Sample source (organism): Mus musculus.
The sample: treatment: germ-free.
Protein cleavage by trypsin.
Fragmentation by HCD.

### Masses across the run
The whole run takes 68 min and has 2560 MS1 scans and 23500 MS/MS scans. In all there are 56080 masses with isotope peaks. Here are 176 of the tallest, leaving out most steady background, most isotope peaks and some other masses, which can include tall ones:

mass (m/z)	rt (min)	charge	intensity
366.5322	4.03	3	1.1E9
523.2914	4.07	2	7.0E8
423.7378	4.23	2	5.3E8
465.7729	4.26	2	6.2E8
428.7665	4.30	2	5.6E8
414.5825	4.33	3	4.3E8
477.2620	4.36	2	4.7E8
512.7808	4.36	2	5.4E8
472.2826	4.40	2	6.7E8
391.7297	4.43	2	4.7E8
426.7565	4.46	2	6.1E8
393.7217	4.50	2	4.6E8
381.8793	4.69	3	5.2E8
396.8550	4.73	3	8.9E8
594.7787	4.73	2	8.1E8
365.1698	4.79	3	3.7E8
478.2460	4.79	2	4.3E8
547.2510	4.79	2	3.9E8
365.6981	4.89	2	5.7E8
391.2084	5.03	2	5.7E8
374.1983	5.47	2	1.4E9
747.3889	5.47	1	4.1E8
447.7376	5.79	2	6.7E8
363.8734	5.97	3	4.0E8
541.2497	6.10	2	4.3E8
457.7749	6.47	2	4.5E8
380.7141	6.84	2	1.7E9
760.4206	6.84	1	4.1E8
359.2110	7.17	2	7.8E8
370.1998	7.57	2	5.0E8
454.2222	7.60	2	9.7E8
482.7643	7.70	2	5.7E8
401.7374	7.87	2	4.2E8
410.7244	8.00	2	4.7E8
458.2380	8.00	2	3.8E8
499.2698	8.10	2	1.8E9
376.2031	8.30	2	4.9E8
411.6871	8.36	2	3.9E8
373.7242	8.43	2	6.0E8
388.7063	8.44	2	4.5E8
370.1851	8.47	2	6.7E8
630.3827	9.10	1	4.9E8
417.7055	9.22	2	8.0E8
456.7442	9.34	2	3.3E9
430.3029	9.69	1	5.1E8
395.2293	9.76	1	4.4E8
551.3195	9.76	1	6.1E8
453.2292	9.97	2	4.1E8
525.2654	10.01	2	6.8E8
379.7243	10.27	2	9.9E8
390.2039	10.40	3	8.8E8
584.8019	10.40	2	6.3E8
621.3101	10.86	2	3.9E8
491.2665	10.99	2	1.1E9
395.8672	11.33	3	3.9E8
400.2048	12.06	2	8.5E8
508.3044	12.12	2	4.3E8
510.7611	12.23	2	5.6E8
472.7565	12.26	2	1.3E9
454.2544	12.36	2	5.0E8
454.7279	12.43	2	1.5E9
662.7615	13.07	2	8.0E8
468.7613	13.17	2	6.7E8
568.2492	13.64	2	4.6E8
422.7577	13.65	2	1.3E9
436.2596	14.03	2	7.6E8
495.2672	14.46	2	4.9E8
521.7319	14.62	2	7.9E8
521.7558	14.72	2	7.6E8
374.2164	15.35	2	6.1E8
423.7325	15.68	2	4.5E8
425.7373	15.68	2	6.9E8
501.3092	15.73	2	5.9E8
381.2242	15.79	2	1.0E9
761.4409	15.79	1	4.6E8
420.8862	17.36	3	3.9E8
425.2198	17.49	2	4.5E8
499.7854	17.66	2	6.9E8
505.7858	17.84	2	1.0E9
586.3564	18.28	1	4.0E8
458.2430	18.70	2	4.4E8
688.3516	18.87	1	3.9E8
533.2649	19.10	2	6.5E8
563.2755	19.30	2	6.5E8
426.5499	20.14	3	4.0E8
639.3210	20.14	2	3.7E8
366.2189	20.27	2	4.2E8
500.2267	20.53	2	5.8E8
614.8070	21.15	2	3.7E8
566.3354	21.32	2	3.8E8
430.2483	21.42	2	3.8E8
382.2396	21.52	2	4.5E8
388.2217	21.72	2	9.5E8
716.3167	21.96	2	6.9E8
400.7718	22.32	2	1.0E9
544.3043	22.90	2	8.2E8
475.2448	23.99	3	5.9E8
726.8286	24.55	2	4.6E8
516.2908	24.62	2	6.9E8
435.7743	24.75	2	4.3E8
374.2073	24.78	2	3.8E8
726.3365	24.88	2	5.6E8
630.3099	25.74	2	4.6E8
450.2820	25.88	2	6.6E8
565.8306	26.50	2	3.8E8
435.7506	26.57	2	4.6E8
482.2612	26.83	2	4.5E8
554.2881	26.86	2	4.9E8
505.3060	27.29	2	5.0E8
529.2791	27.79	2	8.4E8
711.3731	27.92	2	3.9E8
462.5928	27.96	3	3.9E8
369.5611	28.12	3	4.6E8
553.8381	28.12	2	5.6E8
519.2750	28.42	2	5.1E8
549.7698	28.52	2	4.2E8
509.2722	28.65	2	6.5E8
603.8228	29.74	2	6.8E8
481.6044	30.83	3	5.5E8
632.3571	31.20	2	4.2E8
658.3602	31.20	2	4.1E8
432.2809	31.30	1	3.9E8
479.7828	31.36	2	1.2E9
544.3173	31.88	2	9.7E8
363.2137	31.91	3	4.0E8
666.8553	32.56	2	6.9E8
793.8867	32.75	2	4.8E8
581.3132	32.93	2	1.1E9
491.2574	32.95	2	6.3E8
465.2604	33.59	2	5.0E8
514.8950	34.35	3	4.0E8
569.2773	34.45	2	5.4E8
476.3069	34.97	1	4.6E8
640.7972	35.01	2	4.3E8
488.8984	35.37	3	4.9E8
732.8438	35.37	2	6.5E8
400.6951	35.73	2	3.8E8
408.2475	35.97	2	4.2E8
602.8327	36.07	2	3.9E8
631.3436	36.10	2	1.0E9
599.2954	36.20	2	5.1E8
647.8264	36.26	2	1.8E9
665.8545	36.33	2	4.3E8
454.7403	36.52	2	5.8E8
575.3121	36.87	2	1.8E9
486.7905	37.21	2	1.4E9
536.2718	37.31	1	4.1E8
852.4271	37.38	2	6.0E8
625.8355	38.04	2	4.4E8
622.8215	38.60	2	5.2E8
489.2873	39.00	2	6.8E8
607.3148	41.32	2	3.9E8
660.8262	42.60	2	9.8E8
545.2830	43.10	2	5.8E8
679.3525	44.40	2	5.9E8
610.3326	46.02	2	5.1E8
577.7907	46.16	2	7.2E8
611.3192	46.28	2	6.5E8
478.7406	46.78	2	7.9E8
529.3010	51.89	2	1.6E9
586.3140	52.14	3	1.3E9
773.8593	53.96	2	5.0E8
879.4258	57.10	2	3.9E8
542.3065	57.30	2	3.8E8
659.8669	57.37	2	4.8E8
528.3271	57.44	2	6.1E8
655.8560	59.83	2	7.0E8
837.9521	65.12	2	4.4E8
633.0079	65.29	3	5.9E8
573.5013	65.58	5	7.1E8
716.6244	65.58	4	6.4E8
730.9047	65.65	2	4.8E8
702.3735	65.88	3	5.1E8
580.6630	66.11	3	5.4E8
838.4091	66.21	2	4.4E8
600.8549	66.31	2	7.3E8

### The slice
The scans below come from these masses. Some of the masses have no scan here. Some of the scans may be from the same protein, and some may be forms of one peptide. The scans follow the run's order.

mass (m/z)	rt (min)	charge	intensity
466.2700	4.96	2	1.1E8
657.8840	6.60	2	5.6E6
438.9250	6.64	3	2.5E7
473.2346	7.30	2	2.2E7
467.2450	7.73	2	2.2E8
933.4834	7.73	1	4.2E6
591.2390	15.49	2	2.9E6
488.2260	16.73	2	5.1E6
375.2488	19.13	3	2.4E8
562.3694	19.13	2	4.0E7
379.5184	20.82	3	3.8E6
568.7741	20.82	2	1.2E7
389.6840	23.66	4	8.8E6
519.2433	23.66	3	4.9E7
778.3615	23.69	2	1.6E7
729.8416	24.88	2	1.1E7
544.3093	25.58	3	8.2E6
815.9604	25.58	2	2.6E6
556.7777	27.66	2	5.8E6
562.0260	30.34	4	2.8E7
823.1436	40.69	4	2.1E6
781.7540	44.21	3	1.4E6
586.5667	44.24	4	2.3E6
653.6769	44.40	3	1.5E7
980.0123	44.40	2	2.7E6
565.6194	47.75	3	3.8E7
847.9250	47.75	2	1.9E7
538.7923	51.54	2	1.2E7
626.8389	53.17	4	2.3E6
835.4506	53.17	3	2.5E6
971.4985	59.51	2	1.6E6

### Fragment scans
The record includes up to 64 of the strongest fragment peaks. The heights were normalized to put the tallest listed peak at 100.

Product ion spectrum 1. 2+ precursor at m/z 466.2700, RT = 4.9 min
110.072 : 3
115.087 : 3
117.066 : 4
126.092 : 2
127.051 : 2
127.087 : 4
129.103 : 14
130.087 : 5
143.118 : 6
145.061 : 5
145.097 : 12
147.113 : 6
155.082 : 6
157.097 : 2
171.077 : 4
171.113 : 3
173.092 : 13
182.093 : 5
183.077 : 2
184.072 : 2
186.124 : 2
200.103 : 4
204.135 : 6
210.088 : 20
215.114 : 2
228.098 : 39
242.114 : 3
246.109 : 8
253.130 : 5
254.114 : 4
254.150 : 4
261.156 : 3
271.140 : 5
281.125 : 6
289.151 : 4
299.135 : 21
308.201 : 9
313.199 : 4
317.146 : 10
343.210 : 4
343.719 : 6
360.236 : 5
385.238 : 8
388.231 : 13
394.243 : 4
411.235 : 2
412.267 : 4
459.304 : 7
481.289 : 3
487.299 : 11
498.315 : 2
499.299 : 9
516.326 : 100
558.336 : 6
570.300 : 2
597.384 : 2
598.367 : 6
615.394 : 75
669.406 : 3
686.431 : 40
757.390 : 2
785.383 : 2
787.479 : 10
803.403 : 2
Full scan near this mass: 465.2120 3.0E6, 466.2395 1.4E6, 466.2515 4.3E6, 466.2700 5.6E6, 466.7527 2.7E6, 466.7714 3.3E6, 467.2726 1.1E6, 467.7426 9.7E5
Peptide: GSTAVGVRGK
Probability: 99%
Source protein: Proteasome subunit alpha type-7 (Psma7, Q9Z2U0)
Annotation:
y_1 +K: 147.113
y_2 +G: 204.135
y_3 +R: 360.236
y_4 +V: 459.304
y_5 +G: 516.326
y_6 +V: 615.394
y_6^2: 308.201
y_7 +A: 686.431
y_7^2: 343.719
y_8 +T: 787.479
y_8^2: 394.243
b_2 +GS: 145.061
b_3 +T: 246.109
b_4 +A: 317.146
y_1-18: 129.103
y_1-17: 130.087
y_2-18: 186.124
y_3-17: 343.210
y_5-17: 499.299
y_6-17: 598.367
y_7-17: 669.406
y_8-18^2: 385.238
b_2-18: 127.051
b_3-18: 228.098
b_4-18: 299.135
a_2: 117.066
a_4: 289.151
int. AV-28: 143.118
int. TA-28: 145.097
int. TA-18: 155.082
int. VG: 157.097
int. AV: 171.113
int. TA: 173.092
int. GVR: 313.199
int. VGVR: 412.267

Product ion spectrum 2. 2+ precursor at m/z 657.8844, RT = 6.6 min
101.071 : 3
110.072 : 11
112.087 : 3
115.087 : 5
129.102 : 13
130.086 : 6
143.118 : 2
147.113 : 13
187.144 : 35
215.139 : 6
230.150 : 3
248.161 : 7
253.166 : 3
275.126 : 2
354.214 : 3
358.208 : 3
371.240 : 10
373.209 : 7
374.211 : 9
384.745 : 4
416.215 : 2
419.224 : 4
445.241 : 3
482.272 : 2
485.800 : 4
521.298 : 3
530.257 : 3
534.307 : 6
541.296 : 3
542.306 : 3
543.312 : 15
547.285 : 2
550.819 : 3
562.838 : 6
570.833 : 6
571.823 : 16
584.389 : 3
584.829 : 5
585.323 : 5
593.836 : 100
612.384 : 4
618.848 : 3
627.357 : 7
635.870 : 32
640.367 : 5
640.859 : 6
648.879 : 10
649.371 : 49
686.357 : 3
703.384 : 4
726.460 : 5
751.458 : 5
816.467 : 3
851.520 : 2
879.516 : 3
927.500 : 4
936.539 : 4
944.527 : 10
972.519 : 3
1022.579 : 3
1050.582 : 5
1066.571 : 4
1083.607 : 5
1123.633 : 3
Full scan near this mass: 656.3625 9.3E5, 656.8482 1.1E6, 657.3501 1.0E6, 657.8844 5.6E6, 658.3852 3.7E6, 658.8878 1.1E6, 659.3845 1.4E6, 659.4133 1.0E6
Peptide: TLRQIRQGNTK
Probability: 99%
Source protein: Ezrin (Ezr, P26040) (or a close relative)
Annotation:
y_1 +K: 147.113
y_2 +T: 248.161
y_4 +GN: 419.224
y_5 +Q: 547.285
y_6 +R: 703.384
y_7 +I: 816.467
y_8 +Q: 944.527
y_9^2 +R: 550.819
b_2 +TL: 215.139
b_3 +R: 371.240
b_5 +QI: 612.384
b_6^2 +R: 384.745
b_9^2 +QGN: 534.307
b_10^2 +T: 584.829
y_1-18: 129.102
y_1-17: 130.086
y_2-18: 230.150
y_5-17: 530.257
y_6-17: 686.357
y_8-17: 927.500
y_9-17: 1083.607
y_9-17^2: 542.306
b_3-17: 354.214
b_4-17: 482.272
b_6-17: 751.458
b_7-17: 879.516
b_8-17: 936.539
b_9-17: 1050.582
a_2: 187.144
a_5: 584.389
precursor-18^2: 648.879
precursor-17^2: 649.371
imm Q: 101.071
imm R-17: 112.087

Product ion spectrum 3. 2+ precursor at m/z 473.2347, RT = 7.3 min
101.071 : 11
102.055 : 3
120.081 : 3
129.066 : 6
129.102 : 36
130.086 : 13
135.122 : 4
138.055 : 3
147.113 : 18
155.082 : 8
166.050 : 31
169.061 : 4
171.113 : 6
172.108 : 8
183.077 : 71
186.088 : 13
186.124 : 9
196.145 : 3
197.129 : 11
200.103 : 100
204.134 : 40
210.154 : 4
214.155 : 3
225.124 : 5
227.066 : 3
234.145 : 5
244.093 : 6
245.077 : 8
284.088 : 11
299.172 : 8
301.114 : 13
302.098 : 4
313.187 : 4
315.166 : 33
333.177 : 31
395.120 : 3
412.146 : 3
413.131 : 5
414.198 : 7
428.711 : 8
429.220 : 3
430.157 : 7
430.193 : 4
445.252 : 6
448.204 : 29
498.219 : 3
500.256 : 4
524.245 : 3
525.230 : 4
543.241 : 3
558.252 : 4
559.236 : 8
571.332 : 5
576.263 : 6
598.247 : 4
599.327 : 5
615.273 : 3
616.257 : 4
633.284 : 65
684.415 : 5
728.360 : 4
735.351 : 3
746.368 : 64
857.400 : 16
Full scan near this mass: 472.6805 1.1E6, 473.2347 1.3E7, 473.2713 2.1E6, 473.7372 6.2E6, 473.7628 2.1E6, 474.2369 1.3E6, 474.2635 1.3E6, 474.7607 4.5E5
Peptide: AQLGQDEGK
Probability: 99%
Source protein: Histidine--tRNA ligase, cytoplasmic (Hars1, Q61035)
Annotation:
y_1 +K: 147.113
y_2 +G: 204.134
y_3 +E: 333.177
y_4 +D: 448.204
y_5 +Q: 576.263
y_6 +G: 633.284
y_7 +L: 746.368
b_2 +AQ: 200.103
b_3 +L: 313.187
y_1-18: 129.102
y_1-17: 130.086
y_2-18: 186.124
y_3-18: 315.166
y_4-18: 430.193
y_5-18: 558.252
y_5-17: 559.236
y_6-18: 615.273
y_6-17: 616.257
y_7-18: 728.360
y_8-17: 857.400
y_8-18^2: 428.711
b_2-17: 183.077
a_2: 172.108
int. LG: 171.113
int. GQ: 186.088
int. DE-18: 227.066
int. QD: 244.093
int. DE: 245.077
int. DEG-18: 284.088
int. QLG: 299.172
int. GQD: 301.114
int. DEG: 302.098
int. LGQD: 414.198
int. GQDE: 430.157
imm Q: 101.071
imm E: 102.055

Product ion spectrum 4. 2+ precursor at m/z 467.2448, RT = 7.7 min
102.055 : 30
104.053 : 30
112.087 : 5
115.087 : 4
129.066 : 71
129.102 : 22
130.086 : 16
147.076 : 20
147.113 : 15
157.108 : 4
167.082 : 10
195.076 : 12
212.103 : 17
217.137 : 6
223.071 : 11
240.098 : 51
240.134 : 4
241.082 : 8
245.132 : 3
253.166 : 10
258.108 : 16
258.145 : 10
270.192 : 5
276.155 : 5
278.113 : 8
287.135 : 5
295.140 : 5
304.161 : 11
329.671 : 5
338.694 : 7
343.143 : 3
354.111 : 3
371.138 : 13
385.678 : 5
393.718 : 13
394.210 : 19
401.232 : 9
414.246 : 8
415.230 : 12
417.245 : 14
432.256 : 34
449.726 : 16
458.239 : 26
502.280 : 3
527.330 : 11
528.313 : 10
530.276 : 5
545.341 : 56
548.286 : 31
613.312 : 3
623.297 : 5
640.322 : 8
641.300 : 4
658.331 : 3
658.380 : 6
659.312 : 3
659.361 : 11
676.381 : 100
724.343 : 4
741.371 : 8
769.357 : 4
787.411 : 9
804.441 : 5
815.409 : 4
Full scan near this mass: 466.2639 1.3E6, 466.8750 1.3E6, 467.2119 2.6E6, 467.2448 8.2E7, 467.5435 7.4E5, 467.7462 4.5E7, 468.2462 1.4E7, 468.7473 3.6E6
Peptide: EQMLREK
Probability: 99%
Source protein: Ezrin (Ezr, P26040)
Annotation:
y_1 +K: 147.113
y_2 +E: 276.155
y_3 +R: 432.256
y_4 +L: 545.341
y_5 +M: 676.381
y_5^2: 338.694
y_6 +Q: 804.441
b_2 +EQ: 258.108
b_5 +MLR: 658.331
b_5^2: 329.671
y_1-18: 129.102
y_1-17: 130.086
y_2-18: 258.145
y_3-18: 414.246
y_3-17: 415.230
y_4-18: 527.330
y_4-17: 528.313
y_6-17: 787.411
y_6-18^2: 393.718
y_6-17^2: 394.210
b_2-18: 240.098
b_2-17: 241.082
b_3-18: 371.138
b_5-18: 640.322
b_6-17^2: 385.678
a_1: 102.055
precursor-18^2: 458.239
int. ML-28: 217.137
int. ML: 245.132
int. LR: 270.192
int. MLR: 401.232
int. MLRE: 530.276
imm M: 104.053
imm R-17: 112.087

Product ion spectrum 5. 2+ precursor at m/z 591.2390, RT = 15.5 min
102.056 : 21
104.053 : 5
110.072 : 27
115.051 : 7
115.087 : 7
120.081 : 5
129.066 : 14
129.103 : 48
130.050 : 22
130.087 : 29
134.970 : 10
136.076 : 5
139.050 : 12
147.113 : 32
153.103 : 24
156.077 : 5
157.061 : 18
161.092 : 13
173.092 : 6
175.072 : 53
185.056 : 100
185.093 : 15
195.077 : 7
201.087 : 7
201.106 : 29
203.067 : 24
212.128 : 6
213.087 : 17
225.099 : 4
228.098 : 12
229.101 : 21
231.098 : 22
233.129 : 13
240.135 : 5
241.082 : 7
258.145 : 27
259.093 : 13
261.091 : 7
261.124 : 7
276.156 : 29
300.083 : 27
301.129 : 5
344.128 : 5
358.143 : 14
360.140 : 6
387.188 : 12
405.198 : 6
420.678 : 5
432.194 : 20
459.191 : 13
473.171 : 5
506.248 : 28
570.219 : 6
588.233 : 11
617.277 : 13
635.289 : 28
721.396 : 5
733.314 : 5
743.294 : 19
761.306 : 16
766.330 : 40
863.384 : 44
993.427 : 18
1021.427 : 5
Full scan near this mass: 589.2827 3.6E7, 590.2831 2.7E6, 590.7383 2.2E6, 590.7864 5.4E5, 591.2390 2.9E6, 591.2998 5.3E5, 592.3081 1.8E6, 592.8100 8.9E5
Peptide: unidentified

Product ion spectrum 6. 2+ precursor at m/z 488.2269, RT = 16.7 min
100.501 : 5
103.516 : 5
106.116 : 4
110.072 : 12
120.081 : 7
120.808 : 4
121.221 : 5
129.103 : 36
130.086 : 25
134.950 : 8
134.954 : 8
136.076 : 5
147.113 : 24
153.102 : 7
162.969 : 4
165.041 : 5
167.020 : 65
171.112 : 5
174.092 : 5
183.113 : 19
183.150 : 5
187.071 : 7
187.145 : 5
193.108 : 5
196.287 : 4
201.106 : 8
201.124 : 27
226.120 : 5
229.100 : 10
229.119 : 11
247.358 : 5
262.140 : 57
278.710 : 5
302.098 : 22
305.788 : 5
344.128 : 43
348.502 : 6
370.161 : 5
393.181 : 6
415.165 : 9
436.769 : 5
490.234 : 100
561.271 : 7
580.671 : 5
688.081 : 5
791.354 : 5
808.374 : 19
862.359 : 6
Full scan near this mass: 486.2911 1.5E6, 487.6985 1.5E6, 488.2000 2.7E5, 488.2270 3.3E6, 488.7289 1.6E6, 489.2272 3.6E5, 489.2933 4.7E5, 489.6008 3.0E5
Peptide: IDDAAPMDK
Probability: 99%
Source protein: Alcohol dehydrogenase 6A (class V) (Adh6a, E9Q5Z6)
Annotation:
y_1 +K: 147.113
y_2 +D: 262.140
y_3 +M: 393.181
y_4 +P: 490.234
y_5 +A: 561.271
y_8 +DDA: 862.359
b_2 +ID: 229.119
y_1-18: 129.103
y_1-17: 130.086
a_2: 201.124
int. DA: 187.071
int. PM-28: 201.106
int. PM: 229.100
int. DDA: 302.098
int. PMD: 344.128
int. APMD: 415.165

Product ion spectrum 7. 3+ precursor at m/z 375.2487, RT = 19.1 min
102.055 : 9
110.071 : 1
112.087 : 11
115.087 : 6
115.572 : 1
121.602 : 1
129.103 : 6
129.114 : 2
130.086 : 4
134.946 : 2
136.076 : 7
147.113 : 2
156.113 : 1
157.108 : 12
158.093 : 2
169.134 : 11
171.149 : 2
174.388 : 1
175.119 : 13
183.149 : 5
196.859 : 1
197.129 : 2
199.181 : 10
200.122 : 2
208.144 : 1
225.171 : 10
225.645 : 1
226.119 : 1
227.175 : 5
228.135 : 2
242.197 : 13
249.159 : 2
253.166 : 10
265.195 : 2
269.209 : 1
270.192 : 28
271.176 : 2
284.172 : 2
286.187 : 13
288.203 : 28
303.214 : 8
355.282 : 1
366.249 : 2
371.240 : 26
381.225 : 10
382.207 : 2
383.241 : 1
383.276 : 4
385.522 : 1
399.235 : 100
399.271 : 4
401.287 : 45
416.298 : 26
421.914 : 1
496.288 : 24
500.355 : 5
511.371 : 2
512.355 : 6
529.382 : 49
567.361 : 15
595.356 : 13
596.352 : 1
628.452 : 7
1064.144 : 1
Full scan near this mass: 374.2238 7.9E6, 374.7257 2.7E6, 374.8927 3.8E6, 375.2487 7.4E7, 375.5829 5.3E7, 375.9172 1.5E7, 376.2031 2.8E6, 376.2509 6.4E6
Peptide: RIEPVLIRK
Probability: 99%
Source protein: Serine protease inhibitor Kazal-type 1 (Spink1, P09036)
Annotation:
y_1 +K: 147.113
y_2 +R: 303.214
y_3 +I: 416.298
y_4 +L: 529.382
y_4^2: 265.195
y_5 +V: 628.452
b_2 +RI: 270.192
b_3 +E: 399.235
b_3^2: 200.122
b_4 +P: 496.288
b_5 +V: 595.356
y_1-18: 129.103
y_1-17: 130.086
y_2-17: 286.187
y_3-17: 399.271
y_4-18: 511.371
y_4-17: 512.355
b_2-17: 253.166
b_3-18: 381.225
b_3-17: 382.207
a_1: 129.114
a_2: 242.197
a_3: 371.240
a_5: 567.361
int. PV-28: 169.134
int. PV: 197.129
int. LI-28: 199.181
int. LI: 227.175
int. LIR: 383.276
imm E: 102.055
imm R-17: 112.087

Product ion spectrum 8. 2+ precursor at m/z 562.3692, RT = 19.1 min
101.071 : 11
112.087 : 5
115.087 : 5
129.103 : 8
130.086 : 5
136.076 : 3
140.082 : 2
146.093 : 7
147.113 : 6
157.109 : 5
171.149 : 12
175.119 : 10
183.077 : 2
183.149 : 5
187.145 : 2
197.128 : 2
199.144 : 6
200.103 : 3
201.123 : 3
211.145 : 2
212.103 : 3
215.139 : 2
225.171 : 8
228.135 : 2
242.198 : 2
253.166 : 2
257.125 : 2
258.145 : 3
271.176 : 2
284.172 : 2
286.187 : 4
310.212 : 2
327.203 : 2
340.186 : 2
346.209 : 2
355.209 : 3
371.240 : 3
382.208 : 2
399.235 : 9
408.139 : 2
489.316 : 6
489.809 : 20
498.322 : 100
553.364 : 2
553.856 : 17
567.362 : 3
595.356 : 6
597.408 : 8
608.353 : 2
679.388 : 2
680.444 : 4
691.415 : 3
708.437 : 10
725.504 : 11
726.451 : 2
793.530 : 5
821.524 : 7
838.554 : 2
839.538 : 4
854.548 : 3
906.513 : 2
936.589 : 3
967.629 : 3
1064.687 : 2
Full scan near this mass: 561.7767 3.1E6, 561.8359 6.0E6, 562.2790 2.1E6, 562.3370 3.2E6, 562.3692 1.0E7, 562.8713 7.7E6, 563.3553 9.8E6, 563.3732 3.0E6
The same neutral mass as scan 7, at another charge and at about the same time. Shared peaks include scan 7's b_3, b_5 and y_1.
Peptide: RIEPVLIRK
Probability: 99%
Source protein: Serine protease inhibitor Kazal-type 1 (Spink1, P09036)
Annotation:
y_1 +K: 147.113
y_6: 725.504
y_7 +E: 854.548
y_8 +I: 967.629
b_3 +RIE: 399.235
b_5 +PV: 595.356
b_6 +L: 708.437
b_7 +I: 821.524
b_8^2 +R: 489.316
y_1-18: 129.103
y_1-17: 130.086
y_2-17: 286.187
b_2-17: 253.166
b_3-17: 382.208
b_6-17: 691.415
b_6-17^2: 346.209
a_2: 242.198
a_3: 371.240
a_5: 567.362
a_6: 680.444
a_7: 793.530
precursor-18^2: 553.364
precursor-17^2: 553.856
int. PVL: 310.212
int. IEP: 340.186
imm R-17: 112.087

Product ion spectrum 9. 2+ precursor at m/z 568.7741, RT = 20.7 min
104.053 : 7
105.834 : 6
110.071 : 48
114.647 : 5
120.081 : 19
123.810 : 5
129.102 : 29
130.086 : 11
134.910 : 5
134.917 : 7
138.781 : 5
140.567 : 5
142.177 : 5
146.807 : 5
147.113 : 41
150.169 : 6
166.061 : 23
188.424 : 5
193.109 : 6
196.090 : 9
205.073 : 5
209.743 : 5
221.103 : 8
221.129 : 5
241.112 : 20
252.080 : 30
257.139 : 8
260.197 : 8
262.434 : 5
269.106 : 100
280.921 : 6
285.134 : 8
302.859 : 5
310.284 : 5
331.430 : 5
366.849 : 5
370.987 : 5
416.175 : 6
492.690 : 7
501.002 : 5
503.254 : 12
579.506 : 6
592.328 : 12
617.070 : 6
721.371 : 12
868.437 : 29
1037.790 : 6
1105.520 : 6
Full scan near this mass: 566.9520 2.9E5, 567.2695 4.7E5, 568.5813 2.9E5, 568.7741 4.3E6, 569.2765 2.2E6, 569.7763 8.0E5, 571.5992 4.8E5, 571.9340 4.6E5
Peptide: MHFESGSTLK
Probability: 99%
Source protein: Ubiquitin carboxyl-terminal hydrolase isozyme L3 (Uchl3, Q9JKB1)
Annotation:
y_1 +K: 147.113
y_2 +L: 260.197
y_6: 592.328
y_7 +E: 721.371
y_8 +F: 868.437
y_9^2 +H: 503.254
b_2 +MH: 269.106
b_3 +F: 416.175
y_1-18: 129.102
y_1-17: 130.086
a_2: 241.112
int. HF-28: 257.139
int. HF: 285.134
imm M: 104.053
imm H: 110.071
imm F: 120.081

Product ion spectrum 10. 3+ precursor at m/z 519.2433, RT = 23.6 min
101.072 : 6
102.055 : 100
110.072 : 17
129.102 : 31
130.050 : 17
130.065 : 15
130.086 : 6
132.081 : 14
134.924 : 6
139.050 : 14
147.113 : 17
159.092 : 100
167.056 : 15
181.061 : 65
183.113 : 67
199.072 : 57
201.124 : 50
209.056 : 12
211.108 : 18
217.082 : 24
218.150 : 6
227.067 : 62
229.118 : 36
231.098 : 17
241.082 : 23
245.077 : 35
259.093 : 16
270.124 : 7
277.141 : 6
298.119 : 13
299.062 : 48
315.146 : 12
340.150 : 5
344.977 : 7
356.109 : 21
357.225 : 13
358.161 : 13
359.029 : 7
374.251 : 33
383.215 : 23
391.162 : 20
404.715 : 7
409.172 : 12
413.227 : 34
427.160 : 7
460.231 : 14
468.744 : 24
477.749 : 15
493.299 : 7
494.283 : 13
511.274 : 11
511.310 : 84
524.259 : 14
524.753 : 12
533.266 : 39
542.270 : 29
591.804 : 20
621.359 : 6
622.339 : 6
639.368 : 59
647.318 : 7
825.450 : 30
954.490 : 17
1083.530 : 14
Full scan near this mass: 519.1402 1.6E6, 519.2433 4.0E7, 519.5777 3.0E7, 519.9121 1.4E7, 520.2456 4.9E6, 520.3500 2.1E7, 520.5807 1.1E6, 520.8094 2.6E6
Peptide: EDEVEEWQHRAK
Probability: 99%
Source protein: Ezrin (Ezr, P26040)
Annotation:
y_1 +K: 147.113
y_2 +A: 218.150
y_3 +R: 374.251
y_4 +H: 511.310
y_5 +Q: 639.368
y_6 +W: 825.450
y_6^2: 413.227
y_7 +E: 954.490
y_7^2: 477.749
y_8 +E: 1083.530
y_8^2: 542.270
y_9^2 +V: 591.804
b_2 +ED: 245.077
y_1-18: 129.102
y_1-17: 130.086
y_2-17: 201.124
y_3-17: 357.225
y_4-18: 493.299
y_4-17: 494.283
y_5-17: 622.339
y_6-17^2: 404.715
y_7-18^2: 468.744
y_8-18^2: 533.266
y_10-18^2: 647.318
b_2-18: 227.067
b_3-18: 356.109
a_1: 102.055
a_2: 217.082
int. EV-18: 211.108
int. EV: 229.118
int. EE-28: 231.098
int. EE-18: 241.082
int. EE: 259.093
int. WQ: 315.146
int. EVE-18: 340.150
int. EVE: 358.161
imm Q: 101.072
imm H: 110.072
imm W: 159.092

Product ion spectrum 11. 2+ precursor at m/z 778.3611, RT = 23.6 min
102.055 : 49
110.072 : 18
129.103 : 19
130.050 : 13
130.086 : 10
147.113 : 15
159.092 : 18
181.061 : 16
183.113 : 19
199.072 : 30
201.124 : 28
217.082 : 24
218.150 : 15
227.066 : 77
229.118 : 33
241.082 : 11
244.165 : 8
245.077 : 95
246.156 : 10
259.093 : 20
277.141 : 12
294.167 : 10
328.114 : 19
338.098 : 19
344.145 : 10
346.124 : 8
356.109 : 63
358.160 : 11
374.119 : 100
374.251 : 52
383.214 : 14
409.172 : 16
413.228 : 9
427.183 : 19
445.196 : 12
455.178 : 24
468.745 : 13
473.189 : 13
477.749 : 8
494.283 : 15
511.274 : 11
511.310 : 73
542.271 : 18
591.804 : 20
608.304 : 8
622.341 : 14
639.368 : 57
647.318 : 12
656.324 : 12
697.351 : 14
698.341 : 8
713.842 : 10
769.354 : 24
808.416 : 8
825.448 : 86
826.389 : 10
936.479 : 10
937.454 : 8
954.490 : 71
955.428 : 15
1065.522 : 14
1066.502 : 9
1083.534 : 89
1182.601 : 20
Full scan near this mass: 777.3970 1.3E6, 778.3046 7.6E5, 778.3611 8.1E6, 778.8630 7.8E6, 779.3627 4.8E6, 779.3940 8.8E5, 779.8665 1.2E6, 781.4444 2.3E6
The same neutral mass as scan 10, in a different charge state and at about the same time. Shared peaks include that scan's y_5, y_6, y_6^2, y_7, y_7^2, y_8, y_8^2 and y_9^2.
Peptide: EDEVEEWQHRAK
Probability: 99%
Source protein: Ezrin (Ezr, P26040)
Annotation:
y_1 +K: 147.113
y_2 +A: 218.150
y_3 +R: 374.251
y_4 +H: 511.310
y_5 +Q: 639.368
y_6 +W: 825.448
y_6^2: 413.228
y_7 +E: 954.490
y_7^2: 477.749
y_8 +E: 1083.534
y_8^2: 542.271
y_9 +V: 1182.601
y_9^2: 591.804
y_10^2 +E: 656.324
y_11^2 +D: 713.842
b_2 +ED: 245.077
b_3 +E: 374.119
b_4 +V: 473.189
y_1-18: 129.103
y_1-17: 130.086
y_2-17: 201.124
y_4-17: 494.283
y_5-17: 622.341
y_6-17: 808.416
y_7-18: 936.479
y_7-18^2: 468.745
y_8-18: 1065.522
y_8-17: 1066.502
y_10-18^2: 647.318
b_2-18: 227.066
b_3-18: 356.109
b_4-18: 455.178
a_1: 102.055
a_2: 217.082
a_3: 346.124
a_4: 445.196
precursor-18^2: 769.354
int. EV: 229.118
int. EE-18: 241.082
int. EE: 259.093
int. HR: 294.167
int. DEV: 344.145
int. EVE: 358.160
int. WQHR: 608.304
imm H: 110.072
imm W: 159.092

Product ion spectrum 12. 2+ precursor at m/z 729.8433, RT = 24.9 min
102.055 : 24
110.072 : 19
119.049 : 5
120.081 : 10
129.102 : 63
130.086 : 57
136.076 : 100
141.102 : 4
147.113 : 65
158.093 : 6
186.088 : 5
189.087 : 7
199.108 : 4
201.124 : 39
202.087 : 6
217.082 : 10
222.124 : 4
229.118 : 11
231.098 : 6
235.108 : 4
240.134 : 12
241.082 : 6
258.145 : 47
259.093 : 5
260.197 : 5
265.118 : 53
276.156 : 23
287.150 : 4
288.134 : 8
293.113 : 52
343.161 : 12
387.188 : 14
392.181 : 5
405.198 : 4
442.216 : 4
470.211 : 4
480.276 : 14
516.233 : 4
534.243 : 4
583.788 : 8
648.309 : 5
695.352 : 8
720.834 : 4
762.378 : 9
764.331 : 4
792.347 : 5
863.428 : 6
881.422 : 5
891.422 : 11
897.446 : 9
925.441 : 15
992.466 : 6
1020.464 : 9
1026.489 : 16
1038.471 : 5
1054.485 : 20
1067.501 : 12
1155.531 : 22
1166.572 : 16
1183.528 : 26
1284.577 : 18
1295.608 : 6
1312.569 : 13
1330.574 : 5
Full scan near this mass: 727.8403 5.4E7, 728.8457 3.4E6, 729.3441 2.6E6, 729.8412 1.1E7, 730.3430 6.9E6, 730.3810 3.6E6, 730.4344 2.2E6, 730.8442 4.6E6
Peptide: YEVFRTEEEEK
Probability: 99%
Source protein: Ubiquitin carboxyl-terminal hydrolase isozyme L3 (Uchl3, Q9JKB1) (or a close relative)
Annotation:
y_1 +K: 147.113
y_2 +E: 276.156
y_3 +E: 405.198
y_4 +E: 534.243
y_6 +TE: 764.331
y_8 +FR: 1067.501
y_9 +V: 1166.572
y_9^2: 583.788
y_10 +E: 1295.608
y_10^2: 648.309
b_2 +YE: 293.113
b_3 +V: 392.181
b_5 +FR: 695.352
b_7 +TE: 925.441
b_8 +E: 1054.485
b_9 +E: 1183.528
b_10 +E: 1312.569
y_1-18: 129.102
y_1-17: 130.086
y_2-18: 258.145
y_3-18: 387.188
y_4-18: 516.233
a_2: 265.118
a_7: 897.446
a_8: 1026.489
a_9: 1155.531
a_10: 1284.577
precursor-18^2: 720.834
int. EV-28: 201.124
int. EV: 229.118
int. TE: 231.098
int. EE-18: 241.082
int. EE: 259.093
imm E: 102.055
imm F: 120.081
imm Y: 136.076

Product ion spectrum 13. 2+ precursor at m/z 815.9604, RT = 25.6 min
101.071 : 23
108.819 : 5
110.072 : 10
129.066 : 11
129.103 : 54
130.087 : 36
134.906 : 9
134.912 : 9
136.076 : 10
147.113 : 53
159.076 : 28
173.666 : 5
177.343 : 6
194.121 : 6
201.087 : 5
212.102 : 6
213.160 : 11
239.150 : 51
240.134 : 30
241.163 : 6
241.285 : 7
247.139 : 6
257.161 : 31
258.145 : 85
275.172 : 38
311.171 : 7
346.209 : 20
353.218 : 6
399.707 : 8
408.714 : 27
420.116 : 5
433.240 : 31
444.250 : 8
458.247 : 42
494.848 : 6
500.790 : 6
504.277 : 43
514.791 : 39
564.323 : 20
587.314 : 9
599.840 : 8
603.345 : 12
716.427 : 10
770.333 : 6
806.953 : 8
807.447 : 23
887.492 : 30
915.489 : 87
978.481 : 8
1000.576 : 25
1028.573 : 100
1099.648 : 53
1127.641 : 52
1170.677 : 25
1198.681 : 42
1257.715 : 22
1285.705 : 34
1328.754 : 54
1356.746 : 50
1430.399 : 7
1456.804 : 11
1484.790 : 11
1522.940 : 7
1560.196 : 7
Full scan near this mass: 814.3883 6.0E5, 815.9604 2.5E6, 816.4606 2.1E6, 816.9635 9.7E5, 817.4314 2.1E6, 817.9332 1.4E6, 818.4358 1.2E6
Peptide: VRTTETQVLVASAQK
Probability: 99%
Source protein: Histidine--tRNA ligase, cytoplasmic (Hars1, Q61035)
Annotation:
y_1 +K: 147.113
y_2 +Q: 275.172
y_3 +A: 346.209
y_4 +S: 433.240
y_5 +A: 504.277
y_6 +V: 603.345
y_7 +L: 716.427
b_5: 587.314
b_7^2 +TQ: 408.714
b_8 +V: 915.489
b_8^2: 458.247
b_9 +L: 1028.573
b_9^2: 514.791
b_10 +V: 1127.641
b_10^2: 564.323
b_11 +A: 1198.681
b_11^2: 599.840
b_12 +S: 1285.705
b_13 +A: 1356.746
y_1-18: 129.103
y_1-17: 130.087
y_2-18: 257.161
y_2-17: 258.145
b_2-17: 239.150
b_7-18^2: 399.707
a_8: 887.492
a_9: 1000.576
a_10: 1099.648
a_11: 1170.677
a_12: 1257.715
a_13: 1328.754
precursor-18^2: 806.953
precursor-17^2: 807.447
int. AS: 159.076
int. VL: 213.160
imm Q: 101.071

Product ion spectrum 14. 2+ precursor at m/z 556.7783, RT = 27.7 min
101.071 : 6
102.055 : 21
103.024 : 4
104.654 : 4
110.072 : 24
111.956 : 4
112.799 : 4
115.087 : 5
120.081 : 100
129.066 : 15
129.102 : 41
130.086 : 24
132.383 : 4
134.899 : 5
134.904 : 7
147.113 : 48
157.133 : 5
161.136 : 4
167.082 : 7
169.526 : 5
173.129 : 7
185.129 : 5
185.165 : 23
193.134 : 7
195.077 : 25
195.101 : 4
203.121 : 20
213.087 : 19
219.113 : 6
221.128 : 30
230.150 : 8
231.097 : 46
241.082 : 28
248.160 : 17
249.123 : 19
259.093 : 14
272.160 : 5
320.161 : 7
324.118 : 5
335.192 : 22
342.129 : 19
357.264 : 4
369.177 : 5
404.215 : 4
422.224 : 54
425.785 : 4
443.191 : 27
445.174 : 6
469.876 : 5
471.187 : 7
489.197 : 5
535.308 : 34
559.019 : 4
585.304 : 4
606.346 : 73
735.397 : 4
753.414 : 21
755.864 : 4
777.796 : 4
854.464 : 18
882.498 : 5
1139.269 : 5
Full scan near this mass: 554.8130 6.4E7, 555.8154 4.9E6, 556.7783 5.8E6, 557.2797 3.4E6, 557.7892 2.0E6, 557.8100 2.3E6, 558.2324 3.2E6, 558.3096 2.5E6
Peptide: EETFALSSTK
Probability: 99%
Source protein: Coatomer subunit gamma-2 (Copg2, Q9QXK3)
Annotation:
y_1 +K: 147.113
y_2 +T: 248.160
y_3 +S: 335.192
y_4 +S: 422.224
y_5 +L: 535.308
y_6 +A: 606.346
y_7 +F: 753.414
y_8 +T: 854.464
b_2 +EE: 259.093
y_1-18: 129.102
y_1-17: 130.086
y_2-18: 230.150
y_4-18: 404.215
y_7-18: 735.397
b_2-18: 241.082
b_3-18: 342.129
b_4-18: 489.197
a_1: 102.055
a_2: 231.097
int. AL-28: 157.133
int. AL: 185.129
int. FA: 219.113
int. TF-28: 221.128
int. TF: 249.123
int. ALS: 272.160
int. TFA: 320.161
imm F: 120.081

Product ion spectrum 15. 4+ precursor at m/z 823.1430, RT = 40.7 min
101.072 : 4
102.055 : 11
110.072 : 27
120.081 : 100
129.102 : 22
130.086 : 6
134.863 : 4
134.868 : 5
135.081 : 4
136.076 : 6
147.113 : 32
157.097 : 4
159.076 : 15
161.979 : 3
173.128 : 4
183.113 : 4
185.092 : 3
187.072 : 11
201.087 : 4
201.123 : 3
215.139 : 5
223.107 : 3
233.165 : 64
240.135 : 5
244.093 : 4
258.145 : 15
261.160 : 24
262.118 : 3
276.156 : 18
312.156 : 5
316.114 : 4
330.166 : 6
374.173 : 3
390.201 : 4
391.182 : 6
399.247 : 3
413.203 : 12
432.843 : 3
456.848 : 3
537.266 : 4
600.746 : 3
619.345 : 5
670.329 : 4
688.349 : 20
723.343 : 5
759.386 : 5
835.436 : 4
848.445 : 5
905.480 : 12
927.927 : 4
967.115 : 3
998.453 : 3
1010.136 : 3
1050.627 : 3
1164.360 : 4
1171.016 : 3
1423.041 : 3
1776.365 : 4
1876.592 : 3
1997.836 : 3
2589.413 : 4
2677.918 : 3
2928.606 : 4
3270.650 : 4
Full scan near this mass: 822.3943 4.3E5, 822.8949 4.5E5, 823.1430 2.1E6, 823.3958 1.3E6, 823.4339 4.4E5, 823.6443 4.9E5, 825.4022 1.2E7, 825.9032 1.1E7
Peptide: FLENYDAIRVTHETSAHEGQTEAPSIDEK at M+2
Probability: 90%
Source protein: Ubiquitin carboxyl-terminal hydrolase isozyme L3 (Uchl3, Q9JKB1)
Annotation:
y_1 +K: 147.113
y_2 +E: 276.156
y_3 +D: 391.182
y_6 +PSI: 688.349
y_7 +A: 759.386
b_2 +FL: 261.160
b_3 +E: 390.201
y_1-18: 129.102
y_1-17: 130.086
y_2-18: 258.145
a_2: 233.165
int. PS-28: 157.097
int. SA: 159.076
int. VT-28: 173.128
int. VT-18: 183.113
int. PS: 185.092
int. DA: 187.072
int. EA: 201.087
int. VT: 201.123
int. EN: 244.093
int. PSID: 413.203
imm Q: 101.072
imm E: 102.055
imm H: 110.072
imm F: 120.081
imm Y: 136.076

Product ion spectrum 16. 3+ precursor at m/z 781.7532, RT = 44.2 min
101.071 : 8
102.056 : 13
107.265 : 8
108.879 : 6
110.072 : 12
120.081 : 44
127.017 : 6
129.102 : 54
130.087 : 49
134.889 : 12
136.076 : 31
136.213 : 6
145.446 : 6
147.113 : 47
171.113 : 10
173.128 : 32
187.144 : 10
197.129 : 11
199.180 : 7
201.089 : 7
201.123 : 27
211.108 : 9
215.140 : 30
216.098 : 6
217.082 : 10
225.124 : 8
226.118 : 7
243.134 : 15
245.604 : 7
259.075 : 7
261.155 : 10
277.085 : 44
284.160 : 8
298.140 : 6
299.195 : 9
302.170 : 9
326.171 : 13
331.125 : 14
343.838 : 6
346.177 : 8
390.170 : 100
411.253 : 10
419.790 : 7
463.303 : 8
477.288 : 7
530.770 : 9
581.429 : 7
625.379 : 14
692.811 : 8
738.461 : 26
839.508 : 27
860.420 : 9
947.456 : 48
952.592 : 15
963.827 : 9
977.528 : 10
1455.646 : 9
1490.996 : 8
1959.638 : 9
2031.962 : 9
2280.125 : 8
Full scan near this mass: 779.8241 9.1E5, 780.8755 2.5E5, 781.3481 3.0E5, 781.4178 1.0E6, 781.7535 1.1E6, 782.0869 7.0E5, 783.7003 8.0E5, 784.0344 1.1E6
Peptide: VQRQLLTLSNELSQARDENK at M+1
Probability: 90%
Source protein: Ezrin (Ezr, P26040)
Annotation:
y_1 +K: 147.113
y_2 +N: 261.155
y_7: 860.420
y_8 +S: 947.456
y_9^2 +L: 530.770
b_5: 625.379
b_6 +L: 738.461
b_7 +T: 839.508
b_8 +L: 952.592
y_1-18: 129.102
y_1-17: 130.087
b_2-17: 211.108
b_7-18^2: 411.253
int. TLS-18: 284.160
int. TLS: 302.170
int. SNE: 331.125
imm Q: 101.071
imm E: 102.056

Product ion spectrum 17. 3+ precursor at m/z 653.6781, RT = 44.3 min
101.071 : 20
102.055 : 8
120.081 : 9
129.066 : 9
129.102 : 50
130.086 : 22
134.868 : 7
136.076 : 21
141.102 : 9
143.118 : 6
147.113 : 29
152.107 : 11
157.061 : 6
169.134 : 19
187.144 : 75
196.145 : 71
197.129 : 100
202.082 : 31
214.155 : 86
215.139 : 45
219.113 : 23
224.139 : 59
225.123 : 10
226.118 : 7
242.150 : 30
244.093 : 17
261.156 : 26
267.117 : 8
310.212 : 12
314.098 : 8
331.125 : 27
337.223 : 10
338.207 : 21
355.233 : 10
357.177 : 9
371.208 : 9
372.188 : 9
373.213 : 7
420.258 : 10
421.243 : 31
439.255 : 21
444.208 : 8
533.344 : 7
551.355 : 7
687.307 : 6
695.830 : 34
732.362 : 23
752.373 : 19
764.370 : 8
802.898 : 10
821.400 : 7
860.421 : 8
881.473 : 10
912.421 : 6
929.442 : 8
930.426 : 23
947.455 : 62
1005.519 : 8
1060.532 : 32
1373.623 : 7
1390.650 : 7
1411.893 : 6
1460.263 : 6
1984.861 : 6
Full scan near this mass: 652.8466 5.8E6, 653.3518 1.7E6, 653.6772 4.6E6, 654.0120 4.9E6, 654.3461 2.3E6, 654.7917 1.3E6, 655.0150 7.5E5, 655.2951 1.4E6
Peptide: QLLTLSNELSQARDENK
Probability: 99%
Source protein: Ezrin (Ezr, P26040)
Annotation:
y_1 +K: 147.113
y_2 +N: 261.156
y_6: 732.362
y_7 +Q: 860.421
y_8 +S: 947.455
y_9 +L: 1060.532
y_12 +SNE: 1390.650
y_12^2: 695.830
y_13^2 +L: 752.373
y_14^2 +T: 802.898
b_2 +QL: 242.150
b_3 +L: 355.233
y_1-18: 129.102
y_1-17: 130.086
y_3-18: 372.188
y_8-18: 929.442
y_8-17: 930.426
y_12-17: 1373.623
b_2-18: 224.139
b_2-17: 225.123
b_3-18: 337.223
b_3-17: 338.207
b_4-17: 439.255
b_5-18: 551.355
b_8-18: 881.473
a_1: 101.071
a_2: 214.155
int. LT-28: 187.144
int. LT-18: 197.129
int. SN: 202.082
int. LT: 215.139
int. NE: 244.093
int. SNE: 331.125
int. NEL: 357.177
int. LSNE: 444.208
imm E: 102.055

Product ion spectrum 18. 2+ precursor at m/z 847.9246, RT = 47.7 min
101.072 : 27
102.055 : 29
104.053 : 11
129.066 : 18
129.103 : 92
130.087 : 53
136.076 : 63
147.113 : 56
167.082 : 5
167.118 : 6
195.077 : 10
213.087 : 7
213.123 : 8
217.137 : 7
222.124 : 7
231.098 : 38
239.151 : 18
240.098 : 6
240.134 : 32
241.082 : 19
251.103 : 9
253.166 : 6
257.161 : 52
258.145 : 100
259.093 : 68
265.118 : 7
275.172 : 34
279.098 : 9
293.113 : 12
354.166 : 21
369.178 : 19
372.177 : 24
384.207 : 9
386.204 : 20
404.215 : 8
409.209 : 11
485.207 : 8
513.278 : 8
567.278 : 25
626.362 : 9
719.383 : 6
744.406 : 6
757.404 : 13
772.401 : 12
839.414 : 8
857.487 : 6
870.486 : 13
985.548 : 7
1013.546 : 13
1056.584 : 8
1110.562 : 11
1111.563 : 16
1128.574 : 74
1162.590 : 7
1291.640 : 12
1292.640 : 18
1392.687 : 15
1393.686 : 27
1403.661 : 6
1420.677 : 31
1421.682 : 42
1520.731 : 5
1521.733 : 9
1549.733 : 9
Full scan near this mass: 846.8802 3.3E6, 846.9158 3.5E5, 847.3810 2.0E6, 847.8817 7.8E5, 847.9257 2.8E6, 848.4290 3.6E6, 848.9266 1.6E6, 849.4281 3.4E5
Peptide: EELMLRLQDYEQK
Probability: 99%
Source protein: Ezrin (Ezr, P26040)
Annotation:
y_1 +K: 147.113
y_2 +Q: 275.172
y_3 +E: 404.215
y_4 +Y: 567.278
b_2 +EE: 259.093
b_3 +L: 372.177
b_6 +MLR: 772.401
b_8 +LQ: 1013.546
b_9 +D: 1128.574
b_10 +Y: 1291.640
b_11 +E: 1420.677
y_1-18: 129.103
y_1-17: 130.087
y_2-18: 257.161
y_2-17: 258.145
y_3-18: 386.204
b_2-18: 241.082
b_3-18: 354.166
b_4-18: 485.207
b_9-18: 1110.562
b_11-17: 1403.661
a_1: 102.055
a_2: 231.098
a_6: 744.406
a_8: 985.548
a_11: 1392.687
precursor-17^2: 839.414
int. DY-28: 251.103
int. YE-28: 265.118
int. DY: 279.098
int. YE: 293.113
int. RLQD: 513.278
imm Q: 101.072
imm M: 104.053
imm Y: 136.076
b_10 13C: 1292.640
b_11 13C: 1421.682

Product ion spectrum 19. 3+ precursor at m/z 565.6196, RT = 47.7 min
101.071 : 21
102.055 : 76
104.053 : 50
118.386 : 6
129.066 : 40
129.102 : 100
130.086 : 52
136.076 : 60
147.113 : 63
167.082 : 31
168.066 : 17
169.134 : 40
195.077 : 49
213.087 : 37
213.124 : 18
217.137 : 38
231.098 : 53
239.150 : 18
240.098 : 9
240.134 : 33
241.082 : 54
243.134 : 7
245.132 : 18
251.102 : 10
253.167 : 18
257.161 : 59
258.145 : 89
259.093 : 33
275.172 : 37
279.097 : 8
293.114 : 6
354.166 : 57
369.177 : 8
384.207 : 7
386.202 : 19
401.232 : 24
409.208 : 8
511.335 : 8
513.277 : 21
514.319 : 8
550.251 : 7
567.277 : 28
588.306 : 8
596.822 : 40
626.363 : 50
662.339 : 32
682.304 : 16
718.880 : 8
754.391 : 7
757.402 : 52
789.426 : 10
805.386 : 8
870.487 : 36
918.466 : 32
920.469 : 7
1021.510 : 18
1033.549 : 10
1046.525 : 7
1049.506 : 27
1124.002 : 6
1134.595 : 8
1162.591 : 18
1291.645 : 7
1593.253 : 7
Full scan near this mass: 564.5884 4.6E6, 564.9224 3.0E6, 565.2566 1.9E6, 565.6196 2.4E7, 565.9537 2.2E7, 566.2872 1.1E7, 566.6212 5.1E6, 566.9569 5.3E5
The same neutral mass as scan 18, at another charge and at about the same time. The peaks in common include that scan's b_2, b_10, y_1, y_2 and y_4.
Peptide: EELMLRLQDYEQK
Probability: 99%
Source protein: Ezrin (Ezr, P26040)
Annotation:
y_1 +K: 147.113
y_2 +Q: 275.172
y_4 +YE: 567.277
y_5 +D: 682.304
y_9^2: 596.822
y_10^2 +M: 662.339
y_11^2 +L: 718.880
b_2 +EE: 259.093
b_10: 1291.645
y_1-18: 129.102
y_1-17: 130.086
y_2-18: 257.161
y_2-17: 258.145
y_3-18: 386.202
y_4-17: 550.251
y_9-17^2: 588.306
b_2-18: 241.082
b_3-18: 354.166
b_6-18: 754.391
a_1: 102.055
a_2: 231.098
int. LM-28: 217.137
int. EL: 243.134
int. LM: 245.132
int. DY-28: 251.102
int. DY: 279.097
int. YE: 293.114
int. MLR: 401.232
int. LRLQ: 511.335
int. RLQD: 513.277
int. LMLR: 514.319
imm Q: 101.071
imm M: 104.053
imm Y: 136.076

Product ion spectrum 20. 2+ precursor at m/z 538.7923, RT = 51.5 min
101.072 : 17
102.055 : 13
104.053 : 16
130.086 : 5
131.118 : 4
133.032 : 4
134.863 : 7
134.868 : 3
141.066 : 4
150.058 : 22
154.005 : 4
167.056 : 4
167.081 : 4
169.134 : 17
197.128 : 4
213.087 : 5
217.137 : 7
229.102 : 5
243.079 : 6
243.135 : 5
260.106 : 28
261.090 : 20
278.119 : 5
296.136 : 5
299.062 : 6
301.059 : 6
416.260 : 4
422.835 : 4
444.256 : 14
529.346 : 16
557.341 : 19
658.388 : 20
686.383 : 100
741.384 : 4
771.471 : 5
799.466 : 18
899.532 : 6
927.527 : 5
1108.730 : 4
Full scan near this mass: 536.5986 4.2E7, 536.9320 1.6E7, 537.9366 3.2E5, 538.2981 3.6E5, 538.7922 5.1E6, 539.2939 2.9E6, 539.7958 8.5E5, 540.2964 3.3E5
Peptide: SRSLLELQM
Probability: 99%
Source protein: Ribonuclease inhibitor (Rnh1, Q91VI7)
Annotation:
y_1 +M: 150.058
y_2 +Q: 278.119
b_4: 444.256
b_5 +L: 557.341
b_6 +E: 686.383
b_7 +L: 799.466
b_8 +Q: 927.527
y_2-18: 260.106
y_2-17: 261.090
a_4: 416.260
a_5: 529.346
a_6: 658.388
a_7: 771.471
a_8: 899.532
int. LE: 243.135
imm Q: 101.072
imm E: 102.055
imm M: 104.053

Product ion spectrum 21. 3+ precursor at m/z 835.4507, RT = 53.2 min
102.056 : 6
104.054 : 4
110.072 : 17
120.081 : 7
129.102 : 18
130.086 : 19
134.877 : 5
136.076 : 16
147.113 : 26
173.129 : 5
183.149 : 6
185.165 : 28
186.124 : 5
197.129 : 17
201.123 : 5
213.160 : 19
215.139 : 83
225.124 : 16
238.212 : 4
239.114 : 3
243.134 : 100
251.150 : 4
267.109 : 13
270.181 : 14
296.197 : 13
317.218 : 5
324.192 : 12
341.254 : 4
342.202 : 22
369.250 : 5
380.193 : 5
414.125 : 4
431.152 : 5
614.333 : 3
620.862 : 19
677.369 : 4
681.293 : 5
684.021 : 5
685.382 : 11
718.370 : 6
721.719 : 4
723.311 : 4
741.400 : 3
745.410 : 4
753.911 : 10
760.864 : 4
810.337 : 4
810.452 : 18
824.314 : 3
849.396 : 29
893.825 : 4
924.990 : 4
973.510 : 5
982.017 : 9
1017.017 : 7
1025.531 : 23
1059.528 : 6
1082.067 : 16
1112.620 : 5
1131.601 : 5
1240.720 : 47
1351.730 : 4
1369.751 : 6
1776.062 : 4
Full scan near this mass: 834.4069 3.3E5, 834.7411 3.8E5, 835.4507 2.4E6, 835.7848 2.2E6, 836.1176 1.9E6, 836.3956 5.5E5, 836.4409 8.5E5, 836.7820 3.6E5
Peptide: ELVLSNNDLHEPGVRILC[Carbamidomethyl]QGLK
Probability: 99%
Source protein: Ribonuclease inhibitor (Rnh1, Q91VI7)
Annotation:
y_1 +K: 147.113
y_3 +GL: 317.218
y_11: 1240.720
y_11^2: 620.862
y_12 +E: 1369.751
y_12^2: 685.382
y_13^2 +H: 753.911
y_14^2 +L: 810.452
y_16^2 +ND: 924.990
y_17^2 +N: 982.017
y_18^2 +S: 1025.531
y_19^2 +L: 1082.067
y_19^3: 721.719
y_20^2 +V: 1131.601
b_2 +EL: 243.134
b_3 +V: 342.202
y_1-18: 129.102
y_1-17: 130.086
y_12-18: 1351.730
y_13-17^2: 745.410
y_17-17^2: 973.510
y_18-17^2: 1017.017
b_2-18: 225.124
b_3-18: 324.192
a_1: 102.056
a_2: 215.139
int. LS-28: 173.129
int. LV-28: 185.165
int. LS: 201.123
int. LV: 213.160
int. HE-28: 239.114
int. LH: 251.150
int. HE: 267.109
int. LHE: 380.193
int. SNND: 431.152
imm H: 110.072

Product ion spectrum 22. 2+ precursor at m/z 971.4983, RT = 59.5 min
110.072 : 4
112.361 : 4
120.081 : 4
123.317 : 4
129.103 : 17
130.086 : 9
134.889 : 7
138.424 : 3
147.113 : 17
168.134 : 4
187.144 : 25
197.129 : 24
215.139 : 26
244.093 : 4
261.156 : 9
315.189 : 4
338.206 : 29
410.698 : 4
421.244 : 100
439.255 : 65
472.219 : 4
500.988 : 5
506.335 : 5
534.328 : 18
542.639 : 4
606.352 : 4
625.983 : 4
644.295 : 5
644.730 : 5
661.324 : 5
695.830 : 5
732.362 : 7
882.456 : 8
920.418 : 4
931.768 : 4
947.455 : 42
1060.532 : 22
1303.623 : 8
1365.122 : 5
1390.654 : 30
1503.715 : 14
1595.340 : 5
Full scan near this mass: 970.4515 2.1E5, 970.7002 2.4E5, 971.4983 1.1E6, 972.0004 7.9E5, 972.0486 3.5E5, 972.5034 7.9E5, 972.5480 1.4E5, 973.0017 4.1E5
Against scan 17, this peptide measures about 17.03 Da lighter. Recurring here: scan 17's y_1, y_2, y_6, y_8, y_9, y_12 and y_12^2. Moved by the same mass: scan 17's b_3 to 338.206.
Peptide: [Gln->pyro-Glu]-QLLTLSNELSQARDENK
Probability: 99%
Source protein: Ezrin (Ezr, P26040)
Annotation:
y_1 +K: 147.113
y_2 +N: 261.156
y_5 +RDE: 661.324
y_6 +A: 732.362
y_8 +SQ: 947.455
y_9 +L: 1060.532
y_11 +NE: 1303.623
y_12 +S: 1390.654
y_12^2: 695.830
b_3 +[Gln->pyro-Glu]-QLL: 338.206
b_4 +T: 439.255
b_8: 882.456
y_1-18: 129.103
y_1-17: 130.086
y_5-17: 644.295
b_4-18: 421.244
b_5-18: 534.328
a_2: 197.129
int. LT-28: 187.144
int. LT: 215.139
int. NE: 244.093

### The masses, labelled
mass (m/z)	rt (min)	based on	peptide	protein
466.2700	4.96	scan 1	GSTAVGVRGK	Psma7
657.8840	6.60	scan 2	TLRQIRQGNTK	Ezr (or a close relative)
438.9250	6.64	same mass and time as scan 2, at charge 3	TLRQIRQGNTK	Ezr (or a close relative)
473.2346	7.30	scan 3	AQLGQDEGK	Hars1
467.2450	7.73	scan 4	EQMLREK	Ezr
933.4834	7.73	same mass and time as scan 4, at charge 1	EQMLREK	Ezr
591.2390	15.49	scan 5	not assigned	-
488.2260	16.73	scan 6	IDDAAPMDK	Adh6a
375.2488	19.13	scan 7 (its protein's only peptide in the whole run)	RIEPVLIRK	Spink1 (rests on one peptide)
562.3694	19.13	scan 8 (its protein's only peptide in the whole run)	RIEPVLIRK	Spink1 (rests on one peptide)
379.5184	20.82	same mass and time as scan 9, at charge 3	MHFESGSTLK	Uchl3
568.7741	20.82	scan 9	MHFESGSTLK	Uchl3
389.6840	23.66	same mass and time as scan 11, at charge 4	EDEVEEWQHRAK	Ezr
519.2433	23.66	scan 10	EDEVEEWQHRAK	Ezr
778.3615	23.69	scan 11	EDEVEEWQHRAK	Ezr
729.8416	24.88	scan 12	YEVFRTEEEEK	Uchl3 (or a close relative)
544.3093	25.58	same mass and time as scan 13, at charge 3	VRTTETQVLVASAQK	Hars1
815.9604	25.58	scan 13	VRTTETQVLVASAQK	Hars1
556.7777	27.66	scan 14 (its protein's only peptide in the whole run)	EETFALSSTK	Copg2 (rests on one peptide)
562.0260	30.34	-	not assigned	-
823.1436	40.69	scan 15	FLENYDAIRVTHETSAHEGQTEAPSIDEK at M+2	Uchl3
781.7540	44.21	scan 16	VQRQLLTLSNELSQARDENK at M+1	Ezr
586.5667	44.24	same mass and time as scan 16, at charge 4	VQRQLLTLSNELSQARDENK at M+1	Ezr
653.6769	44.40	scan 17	QLLTLSNELSQARDENK	Ezr
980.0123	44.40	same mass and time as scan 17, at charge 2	QLLTLSNELSQARDENK	Ezr
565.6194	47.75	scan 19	EELMLRLQDYEQK	Ezr
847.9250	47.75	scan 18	EELMLRLQDYEQK	Ezr
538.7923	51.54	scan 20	SRSLLELQM	Rnh1
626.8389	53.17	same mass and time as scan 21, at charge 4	ELVLSNNDLHEPGVRILC[Carbamidomethyl]QGLK	Rnh1
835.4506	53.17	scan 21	ELVLSNNDLHEPGVRILC[Carbamidomethyl]QGLK	Rnh1
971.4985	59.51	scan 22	[Gln->pyro-Glu]-QLLTLSNELSQARDENK	Ezr

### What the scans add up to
- Scans 2, 4, 10, 11, 16, 17, 18, 19 and 22: 6 peptides of Ezrin (Ezr, P26040). These scans cover residues 338-357, 439-450, 527-546 and 567-577 of its 586 residues. 1 of the peptides could also come from a close relative.
- Scans 3 and 13: 2 peptides of Histidine--tRNA ligase, cytoplasmic (Hars1, Q61035). These scans cover residues 43-51 and 404-418 of its 509 residues.
- Scans 9, 12 and 15: 3 peptides of Ubiquitin carboxyl-terminal hydrolase isozyme L3 (Uchl3, Q9JKB1). These scans cover residues 62-72, 111-120 and 137-165 of its 230 residues. 1 of the peptides could also come from a close relative.
- Scans 20 and 21: 2 peptides of Ribonuclease inhibitor (Rnh1, Q91VI7). These scans cover residues 169-190 and 335-343 of its 456 residues.